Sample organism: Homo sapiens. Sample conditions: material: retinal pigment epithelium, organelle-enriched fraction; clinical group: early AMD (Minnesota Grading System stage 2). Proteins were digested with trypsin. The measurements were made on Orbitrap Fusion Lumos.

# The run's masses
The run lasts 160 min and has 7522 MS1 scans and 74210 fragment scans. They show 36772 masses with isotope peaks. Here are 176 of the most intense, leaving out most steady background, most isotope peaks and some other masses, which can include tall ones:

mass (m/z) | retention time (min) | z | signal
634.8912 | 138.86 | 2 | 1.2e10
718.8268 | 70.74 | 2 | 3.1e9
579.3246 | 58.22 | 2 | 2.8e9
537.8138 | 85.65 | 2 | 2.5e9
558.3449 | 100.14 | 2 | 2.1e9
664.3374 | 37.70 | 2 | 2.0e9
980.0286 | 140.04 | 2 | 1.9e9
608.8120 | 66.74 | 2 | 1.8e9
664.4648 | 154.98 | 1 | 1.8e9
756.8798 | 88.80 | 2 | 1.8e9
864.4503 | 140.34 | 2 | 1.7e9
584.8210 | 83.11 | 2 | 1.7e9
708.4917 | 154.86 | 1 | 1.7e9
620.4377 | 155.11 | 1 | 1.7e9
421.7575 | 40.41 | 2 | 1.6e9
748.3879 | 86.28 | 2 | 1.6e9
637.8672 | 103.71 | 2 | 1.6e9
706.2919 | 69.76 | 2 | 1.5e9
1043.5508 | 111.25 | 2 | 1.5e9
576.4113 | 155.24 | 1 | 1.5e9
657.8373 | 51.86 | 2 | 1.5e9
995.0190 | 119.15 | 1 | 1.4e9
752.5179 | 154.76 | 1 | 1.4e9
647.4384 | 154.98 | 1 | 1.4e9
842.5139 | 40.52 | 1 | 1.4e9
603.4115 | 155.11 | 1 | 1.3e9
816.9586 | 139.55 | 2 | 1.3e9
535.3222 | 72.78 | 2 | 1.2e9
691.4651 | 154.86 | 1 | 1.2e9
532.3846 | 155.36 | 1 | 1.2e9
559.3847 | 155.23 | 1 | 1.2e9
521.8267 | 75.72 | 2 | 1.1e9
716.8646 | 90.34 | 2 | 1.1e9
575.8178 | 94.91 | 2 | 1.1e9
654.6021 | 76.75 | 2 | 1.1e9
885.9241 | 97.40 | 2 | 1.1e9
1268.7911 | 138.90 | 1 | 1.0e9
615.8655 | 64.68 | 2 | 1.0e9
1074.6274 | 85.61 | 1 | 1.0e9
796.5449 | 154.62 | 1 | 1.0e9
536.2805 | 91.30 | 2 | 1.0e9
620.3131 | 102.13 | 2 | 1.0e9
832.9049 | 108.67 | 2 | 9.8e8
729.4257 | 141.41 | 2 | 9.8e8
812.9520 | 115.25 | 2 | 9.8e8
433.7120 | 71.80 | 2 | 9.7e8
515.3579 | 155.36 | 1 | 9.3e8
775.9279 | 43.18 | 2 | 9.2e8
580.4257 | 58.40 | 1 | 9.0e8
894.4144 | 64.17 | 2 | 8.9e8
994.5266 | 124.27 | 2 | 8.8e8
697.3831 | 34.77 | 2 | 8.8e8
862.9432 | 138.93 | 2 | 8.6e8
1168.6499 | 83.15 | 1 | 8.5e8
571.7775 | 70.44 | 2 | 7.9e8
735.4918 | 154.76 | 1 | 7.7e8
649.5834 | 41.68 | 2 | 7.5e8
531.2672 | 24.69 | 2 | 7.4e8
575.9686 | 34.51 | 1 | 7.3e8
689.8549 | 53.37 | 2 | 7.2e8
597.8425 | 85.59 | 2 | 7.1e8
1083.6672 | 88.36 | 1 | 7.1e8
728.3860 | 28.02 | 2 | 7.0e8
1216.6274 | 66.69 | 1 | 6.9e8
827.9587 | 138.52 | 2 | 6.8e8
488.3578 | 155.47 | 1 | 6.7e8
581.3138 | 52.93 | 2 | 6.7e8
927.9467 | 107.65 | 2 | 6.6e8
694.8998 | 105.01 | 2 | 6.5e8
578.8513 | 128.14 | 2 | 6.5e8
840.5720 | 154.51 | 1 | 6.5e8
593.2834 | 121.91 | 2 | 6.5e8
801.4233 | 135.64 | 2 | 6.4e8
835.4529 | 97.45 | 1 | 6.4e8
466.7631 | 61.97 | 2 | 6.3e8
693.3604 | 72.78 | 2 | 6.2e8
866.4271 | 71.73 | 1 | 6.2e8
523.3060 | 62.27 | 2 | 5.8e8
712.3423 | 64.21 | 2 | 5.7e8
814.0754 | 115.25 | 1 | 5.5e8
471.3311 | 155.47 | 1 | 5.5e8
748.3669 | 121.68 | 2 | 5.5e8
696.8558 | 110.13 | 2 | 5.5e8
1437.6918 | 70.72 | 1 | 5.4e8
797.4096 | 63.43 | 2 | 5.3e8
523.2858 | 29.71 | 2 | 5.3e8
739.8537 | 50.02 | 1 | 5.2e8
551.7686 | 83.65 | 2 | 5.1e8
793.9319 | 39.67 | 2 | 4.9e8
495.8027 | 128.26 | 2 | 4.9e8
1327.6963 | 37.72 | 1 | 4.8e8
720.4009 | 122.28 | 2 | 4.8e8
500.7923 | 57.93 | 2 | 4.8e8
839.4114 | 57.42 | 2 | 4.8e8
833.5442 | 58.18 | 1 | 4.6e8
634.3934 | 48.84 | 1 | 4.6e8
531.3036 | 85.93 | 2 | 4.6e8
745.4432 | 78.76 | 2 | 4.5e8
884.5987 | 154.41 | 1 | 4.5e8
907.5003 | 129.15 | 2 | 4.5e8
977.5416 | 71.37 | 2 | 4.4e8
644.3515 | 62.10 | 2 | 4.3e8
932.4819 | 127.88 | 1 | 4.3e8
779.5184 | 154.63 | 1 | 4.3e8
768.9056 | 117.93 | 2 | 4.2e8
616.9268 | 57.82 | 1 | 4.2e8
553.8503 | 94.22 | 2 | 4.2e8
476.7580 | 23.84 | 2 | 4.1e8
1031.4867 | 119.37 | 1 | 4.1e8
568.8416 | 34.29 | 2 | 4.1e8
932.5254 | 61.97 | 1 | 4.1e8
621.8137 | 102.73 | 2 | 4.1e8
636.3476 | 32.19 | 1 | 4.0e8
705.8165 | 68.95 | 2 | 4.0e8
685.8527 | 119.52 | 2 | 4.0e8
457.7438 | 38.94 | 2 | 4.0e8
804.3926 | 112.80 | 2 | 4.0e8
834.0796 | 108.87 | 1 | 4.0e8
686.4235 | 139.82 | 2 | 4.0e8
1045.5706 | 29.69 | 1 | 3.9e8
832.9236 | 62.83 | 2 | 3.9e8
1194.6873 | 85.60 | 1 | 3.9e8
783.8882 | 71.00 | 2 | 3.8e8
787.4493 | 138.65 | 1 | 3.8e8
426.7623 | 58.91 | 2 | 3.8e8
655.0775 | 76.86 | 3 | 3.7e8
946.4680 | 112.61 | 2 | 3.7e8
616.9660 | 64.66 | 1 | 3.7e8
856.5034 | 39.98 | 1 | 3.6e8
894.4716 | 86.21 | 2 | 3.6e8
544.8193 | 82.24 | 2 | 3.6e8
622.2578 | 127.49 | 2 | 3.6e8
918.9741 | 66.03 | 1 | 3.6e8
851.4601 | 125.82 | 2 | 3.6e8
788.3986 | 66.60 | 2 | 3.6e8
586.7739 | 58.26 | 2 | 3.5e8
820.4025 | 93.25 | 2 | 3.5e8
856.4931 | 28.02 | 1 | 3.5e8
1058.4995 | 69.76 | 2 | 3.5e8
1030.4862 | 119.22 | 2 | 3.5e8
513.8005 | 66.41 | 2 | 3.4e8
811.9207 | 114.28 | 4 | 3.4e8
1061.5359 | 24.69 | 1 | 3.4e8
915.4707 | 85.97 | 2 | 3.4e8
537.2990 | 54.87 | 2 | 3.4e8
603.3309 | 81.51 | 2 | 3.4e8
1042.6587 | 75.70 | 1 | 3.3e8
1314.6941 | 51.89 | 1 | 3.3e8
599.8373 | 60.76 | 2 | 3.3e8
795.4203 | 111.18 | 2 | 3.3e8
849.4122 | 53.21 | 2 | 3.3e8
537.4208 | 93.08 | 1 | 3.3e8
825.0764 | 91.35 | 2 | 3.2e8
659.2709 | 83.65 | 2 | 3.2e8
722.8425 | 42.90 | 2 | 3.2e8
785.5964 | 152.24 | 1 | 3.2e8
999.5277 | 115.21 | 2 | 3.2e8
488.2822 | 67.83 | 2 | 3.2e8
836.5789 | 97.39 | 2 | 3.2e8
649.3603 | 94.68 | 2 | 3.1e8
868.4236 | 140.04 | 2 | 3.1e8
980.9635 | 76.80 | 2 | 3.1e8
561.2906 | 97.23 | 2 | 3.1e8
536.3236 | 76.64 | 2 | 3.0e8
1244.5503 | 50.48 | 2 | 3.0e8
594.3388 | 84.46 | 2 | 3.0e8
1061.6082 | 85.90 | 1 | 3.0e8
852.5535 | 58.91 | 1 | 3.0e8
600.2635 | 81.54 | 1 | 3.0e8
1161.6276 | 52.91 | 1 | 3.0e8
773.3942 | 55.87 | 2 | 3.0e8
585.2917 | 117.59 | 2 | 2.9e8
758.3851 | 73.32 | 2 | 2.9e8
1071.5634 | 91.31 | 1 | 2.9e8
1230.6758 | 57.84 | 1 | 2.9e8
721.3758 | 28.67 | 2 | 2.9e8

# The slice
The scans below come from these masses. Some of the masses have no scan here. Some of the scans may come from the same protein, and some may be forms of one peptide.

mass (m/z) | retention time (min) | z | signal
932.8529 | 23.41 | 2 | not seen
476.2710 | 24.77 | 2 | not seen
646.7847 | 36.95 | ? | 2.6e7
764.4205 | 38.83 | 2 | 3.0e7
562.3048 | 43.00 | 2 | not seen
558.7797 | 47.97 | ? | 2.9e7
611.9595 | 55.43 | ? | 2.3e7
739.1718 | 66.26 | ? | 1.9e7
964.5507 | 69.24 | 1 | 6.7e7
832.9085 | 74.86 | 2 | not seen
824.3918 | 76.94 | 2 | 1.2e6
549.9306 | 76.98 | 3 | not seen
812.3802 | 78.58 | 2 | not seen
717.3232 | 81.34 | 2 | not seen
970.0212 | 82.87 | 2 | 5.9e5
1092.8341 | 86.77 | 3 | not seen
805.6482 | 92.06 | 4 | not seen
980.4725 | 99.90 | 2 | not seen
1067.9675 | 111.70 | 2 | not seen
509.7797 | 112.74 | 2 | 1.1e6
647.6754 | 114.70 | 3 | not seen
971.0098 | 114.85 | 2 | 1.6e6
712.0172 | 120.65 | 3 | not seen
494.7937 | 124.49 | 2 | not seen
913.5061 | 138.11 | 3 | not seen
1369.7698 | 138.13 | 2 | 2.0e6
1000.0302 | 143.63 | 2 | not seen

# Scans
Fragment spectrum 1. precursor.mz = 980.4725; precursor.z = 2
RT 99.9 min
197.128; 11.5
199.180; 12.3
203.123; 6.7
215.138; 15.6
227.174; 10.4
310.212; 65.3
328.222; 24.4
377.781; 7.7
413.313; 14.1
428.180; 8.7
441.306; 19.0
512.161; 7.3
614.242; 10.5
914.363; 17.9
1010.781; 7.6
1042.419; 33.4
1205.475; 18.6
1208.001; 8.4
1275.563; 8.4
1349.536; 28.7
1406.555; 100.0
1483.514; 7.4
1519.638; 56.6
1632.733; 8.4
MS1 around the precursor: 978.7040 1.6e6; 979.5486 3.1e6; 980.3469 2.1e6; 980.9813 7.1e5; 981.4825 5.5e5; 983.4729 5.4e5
What it could be: {"ITLIIGGSYGAGNYGMC(+57.02)GR": "very likely"}
From: Methylcrotonoyl-CoA carboxylase beta chain, mitochondrial (MCCC2, Q9HCC0)
Labelled peaks:
197.13  b2-H2O
199.18  int(LI-CO)
215.14  b2
227.17  int(LI)
310.21  b3-H2O
328.22  b3
413.31  a4
441.31  b4
512.16  int(YGMC(+57.02))
914.36  y8
1042.42  y10
1205.48  y11
1349.54  y13
1406.56  y14
1519.64  y15
1632.73  y16

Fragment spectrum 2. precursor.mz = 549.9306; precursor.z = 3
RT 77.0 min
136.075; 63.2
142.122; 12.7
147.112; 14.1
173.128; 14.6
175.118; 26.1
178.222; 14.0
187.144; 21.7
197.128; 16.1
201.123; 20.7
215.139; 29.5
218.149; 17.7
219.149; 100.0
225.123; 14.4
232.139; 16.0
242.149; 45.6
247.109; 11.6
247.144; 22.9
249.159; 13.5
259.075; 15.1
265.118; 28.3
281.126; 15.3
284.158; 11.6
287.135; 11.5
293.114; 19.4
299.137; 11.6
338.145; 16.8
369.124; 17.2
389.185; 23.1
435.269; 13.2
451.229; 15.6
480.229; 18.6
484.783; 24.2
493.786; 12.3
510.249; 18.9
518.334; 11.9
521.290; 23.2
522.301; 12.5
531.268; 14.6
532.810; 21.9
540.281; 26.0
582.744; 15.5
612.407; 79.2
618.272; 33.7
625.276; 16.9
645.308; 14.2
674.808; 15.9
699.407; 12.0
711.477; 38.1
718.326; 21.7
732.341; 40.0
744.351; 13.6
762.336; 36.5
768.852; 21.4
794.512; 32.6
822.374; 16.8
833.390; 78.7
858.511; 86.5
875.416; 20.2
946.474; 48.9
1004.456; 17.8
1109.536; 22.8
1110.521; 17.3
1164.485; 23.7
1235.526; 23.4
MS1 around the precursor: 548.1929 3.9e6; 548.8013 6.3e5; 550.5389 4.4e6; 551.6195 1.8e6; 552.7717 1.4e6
What it could be: {"FVEYYLTSFHEGR": "near certain"}
From: Oxysterol-binding protein-related protein 11 (OSBPL11, Q9BXB4)
Labelled peaks:
136.08  imm Y
175.12  y1
219.15  a2
232.14  y2
247.14  b2
480.23  y4-H2O
645.31  y5
732.34  y6
833.39  y7
946.47  y8
1109.54  y9

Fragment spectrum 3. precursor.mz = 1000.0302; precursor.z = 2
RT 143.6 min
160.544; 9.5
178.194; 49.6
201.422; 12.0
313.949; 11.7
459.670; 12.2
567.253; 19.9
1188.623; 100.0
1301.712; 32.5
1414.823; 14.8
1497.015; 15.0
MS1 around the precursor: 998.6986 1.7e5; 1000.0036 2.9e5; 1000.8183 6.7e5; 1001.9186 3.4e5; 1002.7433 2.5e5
What it could be: {"EPNPFLLPTMEVETLIR": "toss-up"}
From: KICSTOR complex protein SZT2 (SZT2, Q5T011), if the peptide is right
Labelled peaks:
567.25  b5-H2O
1188.62  y10
1301.71  y11
1414.82  y12

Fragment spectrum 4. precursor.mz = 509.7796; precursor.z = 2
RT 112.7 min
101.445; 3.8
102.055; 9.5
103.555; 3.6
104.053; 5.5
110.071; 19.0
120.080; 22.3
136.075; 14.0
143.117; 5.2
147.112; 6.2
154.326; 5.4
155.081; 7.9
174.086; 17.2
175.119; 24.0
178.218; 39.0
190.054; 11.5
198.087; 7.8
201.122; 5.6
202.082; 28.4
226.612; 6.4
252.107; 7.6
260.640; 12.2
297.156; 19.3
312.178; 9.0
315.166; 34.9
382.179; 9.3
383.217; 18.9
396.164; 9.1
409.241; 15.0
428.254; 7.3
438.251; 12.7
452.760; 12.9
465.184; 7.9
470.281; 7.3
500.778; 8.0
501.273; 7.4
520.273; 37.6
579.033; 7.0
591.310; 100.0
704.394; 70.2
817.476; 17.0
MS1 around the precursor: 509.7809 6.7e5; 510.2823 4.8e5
What it could be: {"NSLIAHAHR": "near certain"}
From: MICOS complex subunit MIC60 (IMMT, Q16891)
Labelled peaks:
110.07  imm H
174.09  a2
175.12  y1
201.12  int(SL)
202.08  b2
260.64  y4 2+
297.16  b3-H2O
312.18  y2
315.17  b3
383.22  y3
409.24  y7 2+
428.25  b4
452.76  y8 2+
500.78  parent-H2O 2+
520.27  y4
591.31  y5
704.39  y6
817.48  y7

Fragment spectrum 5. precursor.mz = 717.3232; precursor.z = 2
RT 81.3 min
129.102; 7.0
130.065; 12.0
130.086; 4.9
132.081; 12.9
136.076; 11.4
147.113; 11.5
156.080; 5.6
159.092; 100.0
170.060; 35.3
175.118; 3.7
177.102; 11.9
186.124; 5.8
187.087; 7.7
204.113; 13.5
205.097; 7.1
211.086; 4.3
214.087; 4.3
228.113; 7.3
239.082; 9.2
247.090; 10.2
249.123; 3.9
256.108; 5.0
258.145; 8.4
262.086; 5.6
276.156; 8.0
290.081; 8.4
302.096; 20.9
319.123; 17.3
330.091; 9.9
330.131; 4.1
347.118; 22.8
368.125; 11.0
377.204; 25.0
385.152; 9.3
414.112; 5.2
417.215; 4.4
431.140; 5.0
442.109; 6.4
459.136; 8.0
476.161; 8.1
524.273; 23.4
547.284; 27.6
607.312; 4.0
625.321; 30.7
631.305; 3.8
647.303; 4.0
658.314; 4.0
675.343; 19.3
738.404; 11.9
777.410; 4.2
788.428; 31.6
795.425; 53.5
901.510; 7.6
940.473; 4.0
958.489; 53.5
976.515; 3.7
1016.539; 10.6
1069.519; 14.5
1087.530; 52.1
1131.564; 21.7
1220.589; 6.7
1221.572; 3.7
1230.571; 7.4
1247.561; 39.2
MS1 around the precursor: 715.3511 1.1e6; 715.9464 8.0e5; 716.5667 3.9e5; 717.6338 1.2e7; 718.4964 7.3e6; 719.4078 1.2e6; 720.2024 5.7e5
What it could be: {"WC(+57.02)EYGLTFTEK": "near certain"}
From: Non-selective voltage-gated ion channel VDAC2 (VDAC2, P45880)
Labelled peaks:
129.10  y1-H2O
130.09  y1-NH3
136.08  imm Y
147.11  y1
159.09  imm W
249.12  int(TF)
258.15  y2-H2O
262.09  int(C(+57.02)E-CO)
276.16  y2
290.08  int(C(+57.02)E)
319.12  a2
347.12  b2
377.20  y3
476.16  b3
524.27  y4
607.31  y5-H2O
625.32  y5
738.40  y6
777.41  y7-H2O
795.43  y7
940.47  y8-H2O
958.49  y8
1069.52  y9-H2O
1087.53  y9
1247.56  y10

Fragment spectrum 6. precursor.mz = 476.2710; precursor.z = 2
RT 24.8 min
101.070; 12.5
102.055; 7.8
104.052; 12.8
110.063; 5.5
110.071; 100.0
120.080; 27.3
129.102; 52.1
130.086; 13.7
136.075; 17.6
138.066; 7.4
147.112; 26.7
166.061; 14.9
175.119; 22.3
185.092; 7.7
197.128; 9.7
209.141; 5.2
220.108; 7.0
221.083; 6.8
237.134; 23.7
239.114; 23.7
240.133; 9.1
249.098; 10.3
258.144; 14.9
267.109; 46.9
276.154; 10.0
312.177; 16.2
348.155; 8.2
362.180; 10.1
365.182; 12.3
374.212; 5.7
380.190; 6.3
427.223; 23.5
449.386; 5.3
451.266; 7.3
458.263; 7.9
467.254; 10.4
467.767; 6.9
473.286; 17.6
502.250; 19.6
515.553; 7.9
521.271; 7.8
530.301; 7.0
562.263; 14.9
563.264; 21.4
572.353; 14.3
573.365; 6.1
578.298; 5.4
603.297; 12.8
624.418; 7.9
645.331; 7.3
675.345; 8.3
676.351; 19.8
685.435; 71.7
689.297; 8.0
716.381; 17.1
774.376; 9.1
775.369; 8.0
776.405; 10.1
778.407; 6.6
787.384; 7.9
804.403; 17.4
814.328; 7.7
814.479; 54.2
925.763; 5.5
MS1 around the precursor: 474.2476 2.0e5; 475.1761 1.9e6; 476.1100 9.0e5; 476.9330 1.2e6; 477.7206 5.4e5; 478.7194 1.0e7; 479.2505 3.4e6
What it could be: {"HELVVQAR": "near certain"}
From: MICOS complex subunit MIC60 (IMMT, Q16891) (or a close relative)
Labelled peaks:
101.07  imm Q
102.06  imm E
110.07  imm H
175.12  y1
239.11  a2
240.13  b4 2+
249.10  b2-H2O
267.11  b2
362.18  b3-H2O
374.21  y3
380.19  b3
467.77  parent-NH3 2+
473.29  y4
572.35  y5
685.44  y6
814.48  y7

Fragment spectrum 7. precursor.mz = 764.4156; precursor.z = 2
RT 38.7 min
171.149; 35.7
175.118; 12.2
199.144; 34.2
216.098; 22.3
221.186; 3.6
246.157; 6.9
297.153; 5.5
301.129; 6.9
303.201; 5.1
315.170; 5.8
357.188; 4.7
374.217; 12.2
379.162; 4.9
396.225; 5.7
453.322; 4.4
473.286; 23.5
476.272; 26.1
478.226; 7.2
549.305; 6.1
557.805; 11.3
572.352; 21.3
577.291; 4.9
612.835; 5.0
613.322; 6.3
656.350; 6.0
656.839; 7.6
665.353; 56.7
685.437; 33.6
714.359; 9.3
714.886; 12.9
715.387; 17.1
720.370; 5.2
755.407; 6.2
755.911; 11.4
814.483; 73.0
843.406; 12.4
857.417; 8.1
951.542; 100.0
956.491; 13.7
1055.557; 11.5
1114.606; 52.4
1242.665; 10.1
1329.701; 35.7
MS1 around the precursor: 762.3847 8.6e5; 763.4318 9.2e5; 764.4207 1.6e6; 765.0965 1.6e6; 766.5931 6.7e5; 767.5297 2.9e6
Relative to scan 6, this peptide measures about 576.29 Da heavier. Shared peaks include scan 6's y1, y3, y4, y5, y6 and y7. Moved by the same mass: scan 6's b2 to 843.41 (b7 here), b3 to 956.49 (b8 here).
What it could be: {"VVSQYHELVVQAR": "near certain"}
From: MICOS complex subunit MIC60 (IMMT, Q16891)
Labelled peaks:
171.15  a2
175.12  y1
199.14  b2
216.10  int(SQ)
246.16  y2
301.13  int(YH)
315.17  int(VSQ)
357.19  y3-NH3
374.22  y3
379.16  int(SQY)
396.23  b4-H2O
473.29  y4
476.27  y8 2+
557.81  y9 2+
572.35  y5
612.84  y10-H2O 2+
613.32  y10-NH3 2+
656.35  y11-H2O 2+
656.84  y11-NH3 2+
665.35  y11 2+
685.44  y6
714.36  b6
714.89  y12 2+
715.39  y12 2+ iso1
755.41  parent-H2O 2+
755.91  parent-NH3 2+
814.48  y7
843.41  b7
951.54  y8
956.49  b8
1055.56  b9
1114.61  y9
1242.67  y10
1329.70  y11

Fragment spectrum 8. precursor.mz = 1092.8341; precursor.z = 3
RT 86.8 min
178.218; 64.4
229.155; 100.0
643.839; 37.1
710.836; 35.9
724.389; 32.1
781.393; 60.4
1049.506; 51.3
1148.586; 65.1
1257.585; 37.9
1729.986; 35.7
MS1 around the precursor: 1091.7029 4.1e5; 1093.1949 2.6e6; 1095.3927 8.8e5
What it could be: {"GLTEGLHGFHVHEFGDNTAGC(+57.02)TSAGPHFNPL": "toss-up"}
From: Superoxide dismutase [Cu-Zn] (SOD1, P00441), if the peptide is right
Labelled peaks:
229.16  y2
724.39  y6
781.39  y7
1049.51  b10
1148.59  b11
1257.59  y12

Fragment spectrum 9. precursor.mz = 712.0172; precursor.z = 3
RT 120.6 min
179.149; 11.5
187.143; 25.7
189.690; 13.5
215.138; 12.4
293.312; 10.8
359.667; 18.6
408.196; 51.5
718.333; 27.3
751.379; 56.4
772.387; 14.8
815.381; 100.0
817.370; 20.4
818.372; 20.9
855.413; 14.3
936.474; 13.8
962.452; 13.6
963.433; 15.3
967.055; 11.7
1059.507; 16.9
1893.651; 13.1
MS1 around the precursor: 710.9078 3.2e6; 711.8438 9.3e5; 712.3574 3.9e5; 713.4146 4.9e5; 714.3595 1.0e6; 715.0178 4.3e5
What it could be: {"TLMSAEANLAGLFPPNGM(+15.99)QR": "very likely"}
From: Lysosomal acid phosphatase (ACP2, P11117)
Labelled peaks:
187.14  a2
215.14  b2
359.67  y6 2+
408.20  y7 2+
718.33  y6
751.38  y14 2+
815.38  y7
818.37  b8
962.45  y8
1059.51  b11

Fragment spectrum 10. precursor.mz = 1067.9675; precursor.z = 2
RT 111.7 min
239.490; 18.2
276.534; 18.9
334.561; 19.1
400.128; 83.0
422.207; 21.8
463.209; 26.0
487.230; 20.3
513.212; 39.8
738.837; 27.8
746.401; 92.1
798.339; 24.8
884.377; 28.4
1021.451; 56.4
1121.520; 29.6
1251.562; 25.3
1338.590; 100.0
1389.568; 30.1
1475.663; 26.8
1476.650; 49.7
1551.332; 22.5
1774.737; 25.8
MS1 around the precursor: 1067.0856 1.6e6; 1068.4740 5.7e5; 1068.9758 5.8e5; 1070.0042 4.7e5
What it could be: {"(-17.03)-QQC(+57.02)LFHSMVC(+57.02)DGIIQC(+57.02)R": "near certain"}
From: Sortilin-related receptor (SORL1, Q92673)
Labelled peaks:
400.13  b3
463.21  y3
513.21  b4
746.40  y6
884.38  b7
1021.45  y8
1251.56  y10
1338.59  y11
1475.66  y12

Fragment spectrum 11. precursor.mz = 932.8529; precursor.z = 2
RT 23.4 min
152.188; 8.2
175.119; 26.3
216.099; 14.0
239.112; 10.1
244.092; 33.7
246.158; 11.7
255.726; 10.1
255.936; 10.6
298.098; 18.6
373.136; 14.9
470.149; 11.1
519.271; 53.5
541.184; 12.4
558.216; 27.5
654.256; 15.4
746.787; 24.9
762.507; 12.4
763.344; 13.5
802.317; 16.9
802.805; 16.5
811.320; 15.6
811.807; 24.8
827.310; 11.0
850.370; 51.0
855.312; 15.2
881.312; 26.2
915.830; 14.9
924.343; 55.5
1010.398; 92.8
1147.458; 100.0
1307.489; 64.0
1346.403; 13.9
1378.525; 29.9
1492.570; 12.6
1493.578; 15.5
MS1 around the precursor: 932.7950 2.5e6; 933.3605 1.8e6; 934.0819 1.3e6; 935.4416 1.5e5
What it could be: {"NEENAC(+57.02)HC(+57.02)SEDC(+57.02)LAR": "near certain"}
From: Autotaxin (ENPP2, Q13822)
Labelled peaks:
175.12  y1
216.10  a2
244.09  b2
246.16  y2
298.10  int(C(+57.02)H)
373.14  b3
470.15  b4-NH3
519.27  y4
541.18  b5-NH3
558.22  b5
654.26  y10 2+
746.79  y12 2+
763.34  y6
802.32  y13-H2O 2+
802.81  y13-NH3 2+
811.32  y13 2+
827.31  a7
850.37  y7
855.31  b7
924.34  parent-NH3 2+
1010.40  y8
1147.46  y9
1307.49  y10
1378.53  y11
1492.57  y12
1493.58  y12 iso1

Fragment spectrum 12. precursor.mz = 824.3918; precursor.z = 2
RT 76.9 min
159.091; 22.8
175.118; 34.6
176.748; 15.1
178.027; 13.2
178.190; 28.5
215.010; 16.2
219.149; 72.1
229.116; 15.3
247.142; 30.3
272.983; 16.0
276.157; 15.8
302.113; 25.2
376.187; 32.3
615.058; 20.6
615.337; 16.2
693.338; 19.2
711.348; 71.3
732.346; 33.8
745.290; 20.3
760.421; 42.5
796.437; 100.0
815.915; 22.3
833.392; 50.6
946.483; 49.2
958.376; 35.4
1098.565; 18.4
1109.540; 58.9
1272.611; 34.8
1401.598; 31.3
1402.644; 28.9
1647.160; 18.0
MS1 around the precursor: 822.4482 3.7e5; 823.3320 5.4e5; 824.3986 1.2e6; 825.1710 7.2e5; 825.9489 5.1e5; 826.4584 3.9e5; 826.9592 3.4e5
Same neutral mass as scan 2, in a different charge state and at about the same time. Shared peaks include that scan's b2, y1, y6, y7, y8 and y9.
What it could be: {"FVEYYLTSFHEGR": "near certain"}
From: Oxysterol-binding protein-related protein 11 (OSBPL11, Q9BXB4)
Labelled peaks:
175.12  y1
219.15  a2
247.14  b2
376.19  b3
732.35  y6
833.39  y7
946.48  y8
1109.54  y9
1272.61  y10

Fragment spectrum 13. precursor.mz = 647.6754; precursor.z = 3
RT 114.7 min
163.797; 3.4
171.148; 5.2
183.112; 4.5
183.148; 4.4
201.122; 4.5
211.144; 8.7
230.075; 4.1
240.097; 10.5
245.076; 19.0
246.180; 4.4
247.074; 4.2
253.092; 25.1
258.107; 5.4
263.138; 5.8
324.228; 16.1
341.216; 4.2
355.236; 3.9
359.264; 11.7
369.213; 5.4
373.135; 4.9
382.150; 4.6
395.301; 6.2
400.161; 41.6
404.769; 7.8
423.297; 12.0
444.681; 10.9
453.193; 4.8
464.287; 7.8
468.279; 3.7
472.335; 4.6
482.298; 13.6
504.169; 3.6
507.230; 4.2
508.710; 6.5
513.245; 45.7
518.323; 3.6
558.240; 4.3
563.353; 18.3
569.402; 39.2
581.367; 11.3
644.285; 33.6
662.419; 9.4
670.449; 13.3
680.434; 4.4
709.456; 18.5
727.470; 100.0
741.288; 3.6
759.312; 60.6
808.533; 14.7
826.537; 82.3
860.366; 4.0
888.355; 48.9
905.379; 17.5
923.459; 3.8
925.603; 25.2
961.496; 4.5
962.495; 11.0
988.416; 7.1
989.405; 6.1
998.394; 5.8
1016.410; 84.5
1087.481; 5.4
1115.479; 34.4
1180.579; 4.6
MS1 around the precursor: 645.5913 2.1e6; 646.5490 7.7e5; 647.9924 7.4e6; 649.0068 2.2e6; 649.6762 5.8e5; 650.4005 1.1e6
What it could be: {"DHFLMDEQVVGTPLLVK": "near certain"}
From: Semaphorin-4A (SEMA4A, Q9H3S1)
Labelled peaks:
183.15  int(PL-CO)
211.14  int(PL)
240.10  int(EQ-H2O)
245.08  int(DE)
246.18  y2
247.07  int(MD)
253.09  b2
258.11  int(EQ)
324.23  int(PLL)
355.24  y7-H2O 2+
359.26  y3
369.21  int(GTPL)
373.14  int(DEQ)
382.15  b3-H2O
400.16  b3
404.77  y8-H2O 2+
423.30  int(PLLV)
444.68  b7 2+
507.23  int(FLMD)
508.71  b8 2+
513.25  b4
558.24  b9 2+
569.40  y5
644.29  b5
670.45  y6
709.46  y7-H2O
727.47  y7
759.31  b6
808.53  y8-H2O
826.54  y8
888.36  b7
925.60  y9
988.42  a8
998.39  b8-H2O
1016.41  b8
1087.48  a9
1115.48  b9

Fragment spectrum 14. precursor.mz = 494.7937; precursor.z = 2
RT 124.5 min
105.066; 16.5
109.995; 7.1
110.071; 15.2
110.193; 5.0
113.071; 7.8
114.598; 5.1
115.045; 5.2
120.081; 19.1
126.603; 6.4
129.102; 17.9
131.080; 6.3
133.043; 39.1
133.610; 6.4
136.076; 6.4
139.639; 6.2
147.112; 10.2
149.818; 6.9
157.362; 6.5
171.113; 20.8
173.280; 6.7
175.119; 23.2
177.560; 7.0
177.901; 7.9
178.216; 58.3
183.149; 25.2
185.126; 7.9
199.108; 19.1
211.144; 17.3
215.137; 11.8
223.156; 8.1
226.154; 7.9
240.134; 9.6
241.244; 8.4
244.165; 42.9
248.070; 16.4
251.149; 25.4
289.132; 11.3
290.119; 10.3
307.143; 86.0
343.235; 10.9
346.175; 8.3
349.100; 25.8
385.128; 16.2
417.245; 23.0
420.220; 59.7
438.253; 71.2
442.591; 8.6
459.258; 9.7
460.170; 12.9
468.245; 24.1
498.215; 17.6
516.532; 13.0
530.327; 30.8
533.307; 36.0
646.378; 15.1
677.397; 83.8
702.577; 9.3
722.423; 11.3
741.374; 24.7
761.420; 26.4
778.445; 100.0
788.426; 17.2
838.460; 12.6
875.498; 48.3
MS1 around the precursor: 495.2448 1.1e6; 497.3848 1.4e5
What it could be: {"LPTFILER": "near certain"}
From: Oxysterol-binding protein-related protein 9 (OSBPL9, Q96SU4)
Labelled peaks:
120.08  imm F
175.12  y1
183.15  a2
211.14  b2
346.18  int(PTF)
417.25  y3
438.25  y7 2+
459.26  b4
530.33  y4
677.40  y5
761.42  y6-NH3
778.45  y6
875.50  y7

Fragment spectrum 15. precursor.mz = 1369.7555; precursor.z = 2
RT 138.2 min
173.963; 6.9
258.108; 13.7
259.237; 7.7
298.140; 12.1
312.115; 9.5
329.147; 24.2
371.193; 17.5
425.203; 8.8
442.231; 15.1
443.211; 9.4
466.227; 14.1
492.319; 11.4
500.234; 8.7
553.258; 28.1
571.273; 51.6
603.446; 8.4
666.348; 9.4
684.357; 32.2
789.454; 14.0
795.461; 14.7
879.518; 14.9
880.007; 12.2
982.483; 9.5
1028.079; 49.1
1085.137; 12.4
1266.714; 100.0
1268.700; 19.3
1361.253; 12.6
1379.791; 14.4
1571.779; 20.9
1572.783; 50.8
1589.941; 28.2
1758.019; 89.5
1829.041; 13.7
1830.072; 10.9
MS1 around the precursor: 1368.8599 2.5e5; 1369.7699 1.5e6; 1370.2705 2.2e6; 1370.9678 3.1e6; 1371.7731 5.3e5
What it could be: {"ELQEALPEAPAPLLPHITATSLLGTR": "very likely"}
From: Bcl-2-like protein 13 (BCL2L13, Q9BXK5)
Labelled peaks:
258.11  int(QE)
298.14  int(PEA)
329.15  int(QEA)
371.19  b3
442.23  int(LQEA)
466.23  int(PEAPA)
492.32  int(PAPLL)
500.23  b4
553.26  b5-H2O
571.27  b5
666.35  b6-H2O
684.36  b6
795.46  y15 2+
879.52  y17 2+
1028.08  y20 2+
1266.71  y12
1361.25  parent-NH3 2+
1379.79  y13
1589.94  y15
1758.02  y17
1829.04  y18

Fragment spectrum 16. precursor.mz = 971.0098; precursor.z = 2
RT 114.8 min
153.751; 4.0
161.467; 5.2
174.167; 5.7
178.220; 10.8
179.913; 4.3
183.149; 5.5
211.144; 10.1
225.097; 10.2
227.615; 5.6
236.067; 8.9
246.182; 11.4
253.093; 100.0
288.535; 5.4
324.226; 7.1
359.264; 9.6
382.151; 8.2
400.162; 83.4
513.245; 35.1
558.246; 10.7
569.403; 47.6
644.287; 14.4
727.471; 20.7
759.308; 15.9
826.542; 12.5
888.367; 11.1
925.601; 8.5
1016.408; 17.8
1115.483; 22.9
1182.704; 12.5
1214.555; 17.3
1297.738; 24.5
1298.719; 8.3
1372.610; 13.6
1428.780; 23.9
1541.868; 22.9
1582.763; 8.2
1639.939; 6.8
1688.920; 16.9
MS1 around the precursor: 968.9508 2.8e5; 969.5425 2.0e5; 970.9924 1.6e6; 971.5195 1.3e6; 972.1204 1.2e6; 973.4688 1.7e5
The same neutral mass as scan 13, in a different charge state and at about the same time. Shared peaks include that scan's b9, b9 2+, y2, y3, y5, y7, y8 and y9.
What it could be: {"DHFLMDEQVVGTPLLVK": "near certain"}
From: Semaphorin-4A (SEMA4A, Q9H3S1)
Labelled peaks:
183.15  int(PL-CO)
211.14  int(PL)
225.10  a2
246.18  y2
253.09  b2
324.23  int(PLL)
359.26  y3
382.15  b3-H2O
400.16  b3
513.25  b4
558.25  b9 2+
569.40  y5
644.29  b5
727.47  y7
759.31  b6
826.54  y8
888.37  b7
925.60  y9
1016.41  b8
1115.48  b9
1182.70  y11
1214.56  b10
1297.74  y12
1372.61  b12
1428.78  y13
1541.87  y14
1582.76  b14
1688.92  y15

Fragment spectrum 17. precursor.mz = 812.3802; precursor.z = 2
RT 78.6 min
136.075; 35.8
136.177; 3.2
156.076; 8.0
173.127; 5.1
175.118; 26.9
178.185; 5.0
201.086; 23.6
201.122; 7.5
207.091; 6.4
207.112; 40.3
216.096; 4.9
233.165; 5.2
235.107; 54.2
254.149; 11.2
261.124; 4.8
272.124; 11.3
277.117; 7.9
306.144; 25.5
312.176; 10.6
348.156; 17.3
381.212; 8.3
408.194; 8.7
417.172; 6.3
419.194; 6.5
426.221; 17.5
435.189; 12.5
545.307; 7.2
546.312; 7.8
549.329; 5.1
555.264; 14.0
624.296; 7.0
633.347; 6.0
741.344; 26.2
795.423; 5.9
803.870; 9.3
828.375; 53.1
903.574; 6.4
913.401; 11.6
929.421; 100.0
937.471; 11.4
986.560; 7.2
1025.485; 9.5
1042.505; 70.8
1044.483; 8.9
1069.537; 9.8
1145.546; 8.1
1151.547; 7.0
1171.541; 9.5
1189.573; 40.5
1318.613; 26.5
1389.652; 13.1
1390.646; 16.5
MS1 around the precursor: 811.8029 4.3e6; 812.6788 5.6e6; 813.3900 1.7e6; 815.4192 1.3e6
What it could be: {"YAAEFLTSWENHR": "near certain"}
From: Anoctamin-10 (ANO10, Q9NW15)
Labelled peaks:
136.08  imm Y
175.12  y1
201.09  int(AE)
207.11  a2
235.11  b2
272.12  int(AAE)
277.12  int(EF)
306.14  b3
312.18  y2
348.16  int(AEF)
417.17  b4-H2O
419.19  int(AAEF)
426.22  y3
435.19  b4
555.26  y4
741.34  y5
803.87  parent-NH3 2+
828.38  y6
929.42  y7
1025.49  y8-NH3
1042.51  y8
1189.57  y9
1318.61  y10
1389.65  y11
1390.65  y11 iso1

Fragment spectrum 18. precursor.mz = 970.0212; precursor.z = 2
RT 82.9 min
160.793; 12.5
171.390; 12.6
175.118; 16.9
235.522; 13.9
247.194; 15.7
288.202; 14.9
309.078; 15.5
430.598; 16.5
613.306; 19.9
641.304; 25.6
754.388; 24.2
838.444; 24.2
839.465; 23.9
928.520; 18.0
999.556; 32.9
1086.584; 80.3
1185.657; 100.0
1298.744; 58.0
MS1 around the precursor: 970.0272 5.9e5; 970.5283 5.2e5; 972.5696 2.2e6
What it could be: {"LFNEHLVSASSNPALALR": "very likely"}
From: KICSTOR complex protein SZT2 (SZT2, Q5T011)
Labelled peaks:
175.12  y1
288.20  y2
613.31  a5
641.30  b5
754.39  b6
928.52  y9
999.56  y10
1086.58  y11
1185.66  y12
1298.74  y13

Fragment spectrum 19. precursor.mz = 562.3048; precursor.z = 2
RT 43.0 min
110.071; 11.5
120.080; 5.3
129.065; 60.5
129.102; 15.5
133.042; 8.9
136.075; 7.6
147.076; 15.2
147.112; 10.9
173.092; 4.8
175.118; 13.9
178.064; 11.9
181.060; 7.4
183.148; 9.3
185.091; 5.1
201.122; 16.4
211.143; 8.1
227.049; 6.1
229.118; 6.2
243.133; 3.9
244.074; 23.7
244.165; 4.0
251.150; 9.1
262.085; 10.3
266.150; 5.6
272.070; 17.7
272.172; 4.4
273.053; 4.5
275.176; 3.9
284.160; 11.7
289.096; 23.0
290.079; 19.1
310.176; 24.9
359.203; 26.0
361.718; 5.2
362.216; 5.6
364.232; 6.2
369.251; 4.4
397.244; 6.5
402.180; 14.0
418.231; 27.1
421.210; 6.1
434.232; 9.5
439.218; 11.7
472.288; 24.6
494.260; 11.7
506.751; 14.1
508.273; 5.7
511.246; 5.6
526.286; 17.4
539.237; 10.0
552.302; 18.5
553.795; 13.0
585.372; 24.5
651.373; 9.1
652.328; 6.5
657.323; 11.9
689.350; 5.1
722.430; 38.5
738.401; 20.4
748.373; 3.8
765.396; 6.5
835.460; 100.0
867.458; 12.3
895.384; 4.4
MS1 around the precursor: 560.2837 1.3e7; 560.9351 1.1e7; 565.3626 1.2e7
What it could be: {"C(+57.02)QLHLLPSR": "near certain"}
From: Guanine nucleotide-exchange factor SEC12 (PREB, Q9HCU5)
Labelled peaks:
110.07  imm H
133.04  a1
175.12  y1
272.07  b2-NH3
289.10  b2
359.20  y3
361.72  y6 2+
364.23  int(LHL)
402.18  b3
472.29  y4
511.25  a4
539.24  b4
553.80  parent-NH3 2+
585.37  y5
652.33  b5
722.43  y6
748.37  b6-NH3

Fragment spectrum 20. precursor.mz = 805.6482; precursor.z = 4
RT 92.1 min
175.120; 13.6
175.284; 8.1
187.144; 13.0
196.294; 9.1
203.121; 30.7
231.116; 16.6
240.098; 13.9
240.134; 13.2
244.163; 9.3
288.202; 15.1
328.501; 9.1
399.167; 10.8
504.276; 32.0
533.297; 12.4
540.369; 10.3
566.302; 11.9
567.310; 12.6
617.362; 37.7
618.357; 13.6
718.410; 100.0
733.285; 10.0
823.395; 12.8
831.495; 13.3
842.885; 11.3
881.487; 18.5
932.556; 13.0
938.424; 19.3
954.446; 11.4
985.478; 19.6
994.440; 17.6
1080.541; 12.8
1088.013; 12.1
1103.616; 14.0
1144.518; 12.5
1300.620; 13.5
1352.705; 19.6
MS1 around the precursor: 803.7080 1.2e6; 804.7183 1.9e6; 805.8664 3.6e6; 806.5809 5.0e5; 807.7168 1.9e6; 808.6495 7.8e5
What it could be: {"VMEETYYHHIYHTVAIEGNTLTLSEIR": "very likely"}
From: Protein adenylyltransferase FICD (FICD, Q9BVA6)
Labelled peaks:
175.12  y1
203.12  a2
231.12  b2
288.20  y2
504.28  y4
617.36  y5
718.41  y6
831.50  y7
932.56  y8
985.48  b16-H2O 2+
1103.62  y10
1144.52  b19 2+

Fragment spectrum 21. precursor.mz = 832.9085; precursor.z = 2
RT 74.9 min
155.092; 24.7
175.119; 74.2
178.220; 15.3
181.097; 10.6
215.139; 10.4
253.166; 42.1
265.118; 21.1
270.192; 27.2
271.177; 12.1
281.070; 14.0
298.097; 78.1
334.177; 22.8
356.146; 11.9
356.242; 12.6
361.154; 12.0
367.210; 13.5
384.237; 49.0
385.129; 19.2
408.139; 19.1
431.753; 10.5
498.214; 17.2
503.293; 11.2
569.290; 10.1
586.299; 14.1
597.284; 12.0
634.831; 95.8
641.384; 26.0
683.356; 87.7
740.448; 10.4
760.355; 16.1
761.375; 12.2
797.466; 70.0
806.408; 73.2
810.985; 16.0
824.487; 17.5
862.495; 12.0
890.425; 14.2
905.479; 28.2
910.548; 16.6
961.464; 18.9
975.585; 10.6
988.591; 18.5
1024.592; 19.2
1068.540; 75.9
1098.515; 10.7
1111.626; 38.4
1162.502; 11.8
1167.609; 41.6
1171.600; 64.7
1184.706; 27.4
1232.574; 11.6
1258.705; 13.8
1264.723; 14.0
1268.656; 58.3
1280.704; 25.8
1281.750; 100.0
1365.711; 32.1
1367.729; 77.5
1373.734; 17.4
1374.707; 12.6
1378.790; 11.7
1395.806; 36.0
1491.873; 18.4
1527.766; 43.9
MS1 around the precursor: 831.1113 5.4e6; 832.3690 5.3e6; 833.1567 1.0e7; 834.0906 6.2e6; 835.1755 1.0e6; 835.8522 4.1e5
What it could be: {"HC(+57.02)SLVYVPEEIYR": "near certain"}
From: Leucine-rich repeat-containing protein 1 (LRRC1, Q9BTT6)
Labelled peaks:
175.12  y1
298.10  b2
356.15  int(PEE)
361.15  int(C(+57.02)SL)
385.13  b3
498.21  b4
569.29  a5
597.28  b5
760.36  b6
806.41  y6
905.48  y7
1068.54  y8
1167.61  y9
1280.70  y10
1367.73  y11
1527.77  y12
Probably co-isolated: LRNPPVNAISTTLLR/2 at m/z 832.99, with b2 270.19, b3 384.24, b8 862.50, y11 1184.71, y13 1395.81

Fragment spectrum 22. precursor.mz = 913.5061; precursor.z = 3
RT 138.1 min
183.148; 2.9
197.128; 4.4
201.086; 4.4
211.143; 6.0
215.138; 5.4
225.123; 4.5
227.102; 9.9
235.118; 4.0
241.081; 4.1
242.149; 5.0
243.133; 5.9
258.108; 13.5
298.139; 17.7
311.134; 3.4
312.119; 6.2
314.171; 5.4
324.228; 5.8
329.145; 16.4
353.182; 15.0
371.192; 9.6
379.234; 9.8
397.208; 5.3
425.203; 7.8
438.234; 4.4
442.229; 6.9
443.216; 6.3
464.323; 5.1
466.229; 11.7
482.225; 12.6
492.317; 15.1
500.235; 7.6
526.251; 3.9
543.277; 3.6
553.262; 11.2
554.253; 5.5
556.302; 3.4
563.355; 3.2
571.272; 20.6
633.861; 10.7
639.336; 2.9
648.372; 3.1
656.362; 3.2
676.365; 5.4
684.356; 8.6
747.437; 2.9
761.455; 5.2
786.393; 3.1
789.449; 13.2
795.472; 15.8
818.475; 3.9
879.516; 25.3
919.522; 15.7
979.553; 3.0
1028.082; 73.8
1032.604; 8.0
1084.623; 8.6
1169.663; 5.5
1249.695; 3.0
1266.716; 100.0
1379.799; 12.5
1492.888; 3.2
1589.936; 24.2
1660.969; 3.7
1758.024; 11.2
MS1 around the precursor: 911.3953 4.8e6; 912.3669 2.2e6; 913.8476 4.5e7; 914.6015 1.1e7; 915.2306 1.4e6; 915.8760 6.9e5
Same neutral mass as scan 15, at another charge and at about the same time. Shared peaks include scan 15's b6, y12, y13, y15, y15 2+, y17, y17 2+ and y20 2+.
What it could be: {"ELQEALPEAPAPLLPHITATSLLGTR": "near certain"}
From: Bcl-2-like protein 13 (BCL2L13, Q9BXK5)
Labelled peaks:
183.15  int(LP-CO)
201.09  int(EA)
211.14  int(LP)
215.14  a2
225.12  b2-H2O
227.10  int(PE)
235.12  int(PH)
242.15  int(LQ)
243.13  b2
258.11  int(QE)
298.14  int(PEA)
311.13  int(QEA-H2O)
314.17  int(EAL)
324.23  int(PLL)
329.15  int(QEA)
353.18  b3-H2O
371.19  b3
379.23  int(PAPL)
442.23  int(LQEA)
466.23  int(PEAPA)
482.23  b4-H2O
492.32  int(PAPLL)
500.24  b4
543.28  a5
553.26  b5-H2O
571.27  b5
633.86  y12 2+
656.36  a6
684.36  b6
747.44  y7
795.47  y15 2+
818.48  y8
879.52  y17 2+
919.52  y9
979.55  y19 2+
1028.08  y20 2+
1032.60  y10
1084.62  y21 2+
1169.66  y11
1249.70  y12-NH3
1266.72  y12
1379.80  y13
1492.89  y14
1589.94  y15
1660.97  y16
1758.02  y17

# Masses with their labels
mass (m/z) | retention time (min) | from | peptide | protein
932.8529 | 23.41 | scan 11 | NEENAC(+57.02)HC(+57.02)SEDC(+57.02)LAR | ENPP2
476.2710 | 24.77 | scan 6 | HELVVQAR | IMMT (or a close relative)
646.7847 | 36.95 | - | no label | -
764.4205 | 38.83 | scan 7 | VVSQYHELVVQAR | IMMT
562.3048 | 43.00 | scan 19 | C(+57.02)QLHLLPSR | PREB
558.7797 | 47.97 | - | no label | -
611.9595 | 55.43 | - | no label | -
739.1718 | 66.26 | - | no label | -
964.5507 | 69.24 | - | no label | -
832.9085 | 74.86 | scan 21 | HC(+57.02)SLVYVPEEIYR | LRRC1
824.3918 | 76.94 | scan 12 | FVEYYLTSFHEGR | OSBPL11
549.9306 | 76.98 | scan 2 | FVEYYLTSFHEGR | OSBPL11
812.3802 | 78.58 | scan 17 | YAAEFLTSWENHR | ANO10
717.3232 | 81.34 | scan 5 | WC(+57.02)EYGLTFTEK | VDAC2
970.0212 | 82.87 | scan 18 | LFNEHLVSASSNPALALR | SZT2
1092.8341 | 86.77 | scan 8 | GLTEGLHGFHVHEFGDNTAGC(+57.02)TSAGPHFNPL (uncertain) | SOD1, if the peptide is right
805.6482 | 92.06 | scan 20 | VMEETYYHHIYHTVAIEGNTLTLSEIR | FICD
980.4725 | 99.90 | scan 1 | ITLIIGGSYGAGNYGMC(+57.02)GR | MCCC2
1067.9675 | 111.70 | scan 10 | (-17.03)-QQC(+57.02)LFHSMVC(+57.02)DGIIQC(+57.02)R | SORL1
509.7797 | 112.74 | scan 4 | NSLIAHAHR | IMMT
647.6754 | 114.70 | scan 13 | DHFLMDEQVVGTPLLVK | SEMA4A
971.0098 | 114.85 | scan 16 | DHFLMDEQVVGTPLLVK | SEMA4A
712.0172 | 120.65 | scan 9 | TLMSAEANLAGLFPPNGM(+15.99)QR | ACP2
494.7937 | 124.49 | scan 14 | LPTFILER | OSBPL9
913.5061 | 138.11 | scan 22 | ELQEALPEAPAPLLPHITATSLLGTR | BCL2L13
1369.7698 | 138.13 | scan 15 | ELQEALPEAPAPLLPHITATSLLGTR | BCL2L13
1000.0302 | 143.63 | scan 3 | EPNPFLLPTMEVETLIR (uncertain) | SZT2, if the peptide is right

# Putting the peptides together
- Scans 4, 6 and 7: 3 peptides of MICOS complex subunit MIC60 (IMMT, Q16891). These scans cover residues 354-366 and 402-410 of its 758 residues. 1 of the peptides could also come from a close relative.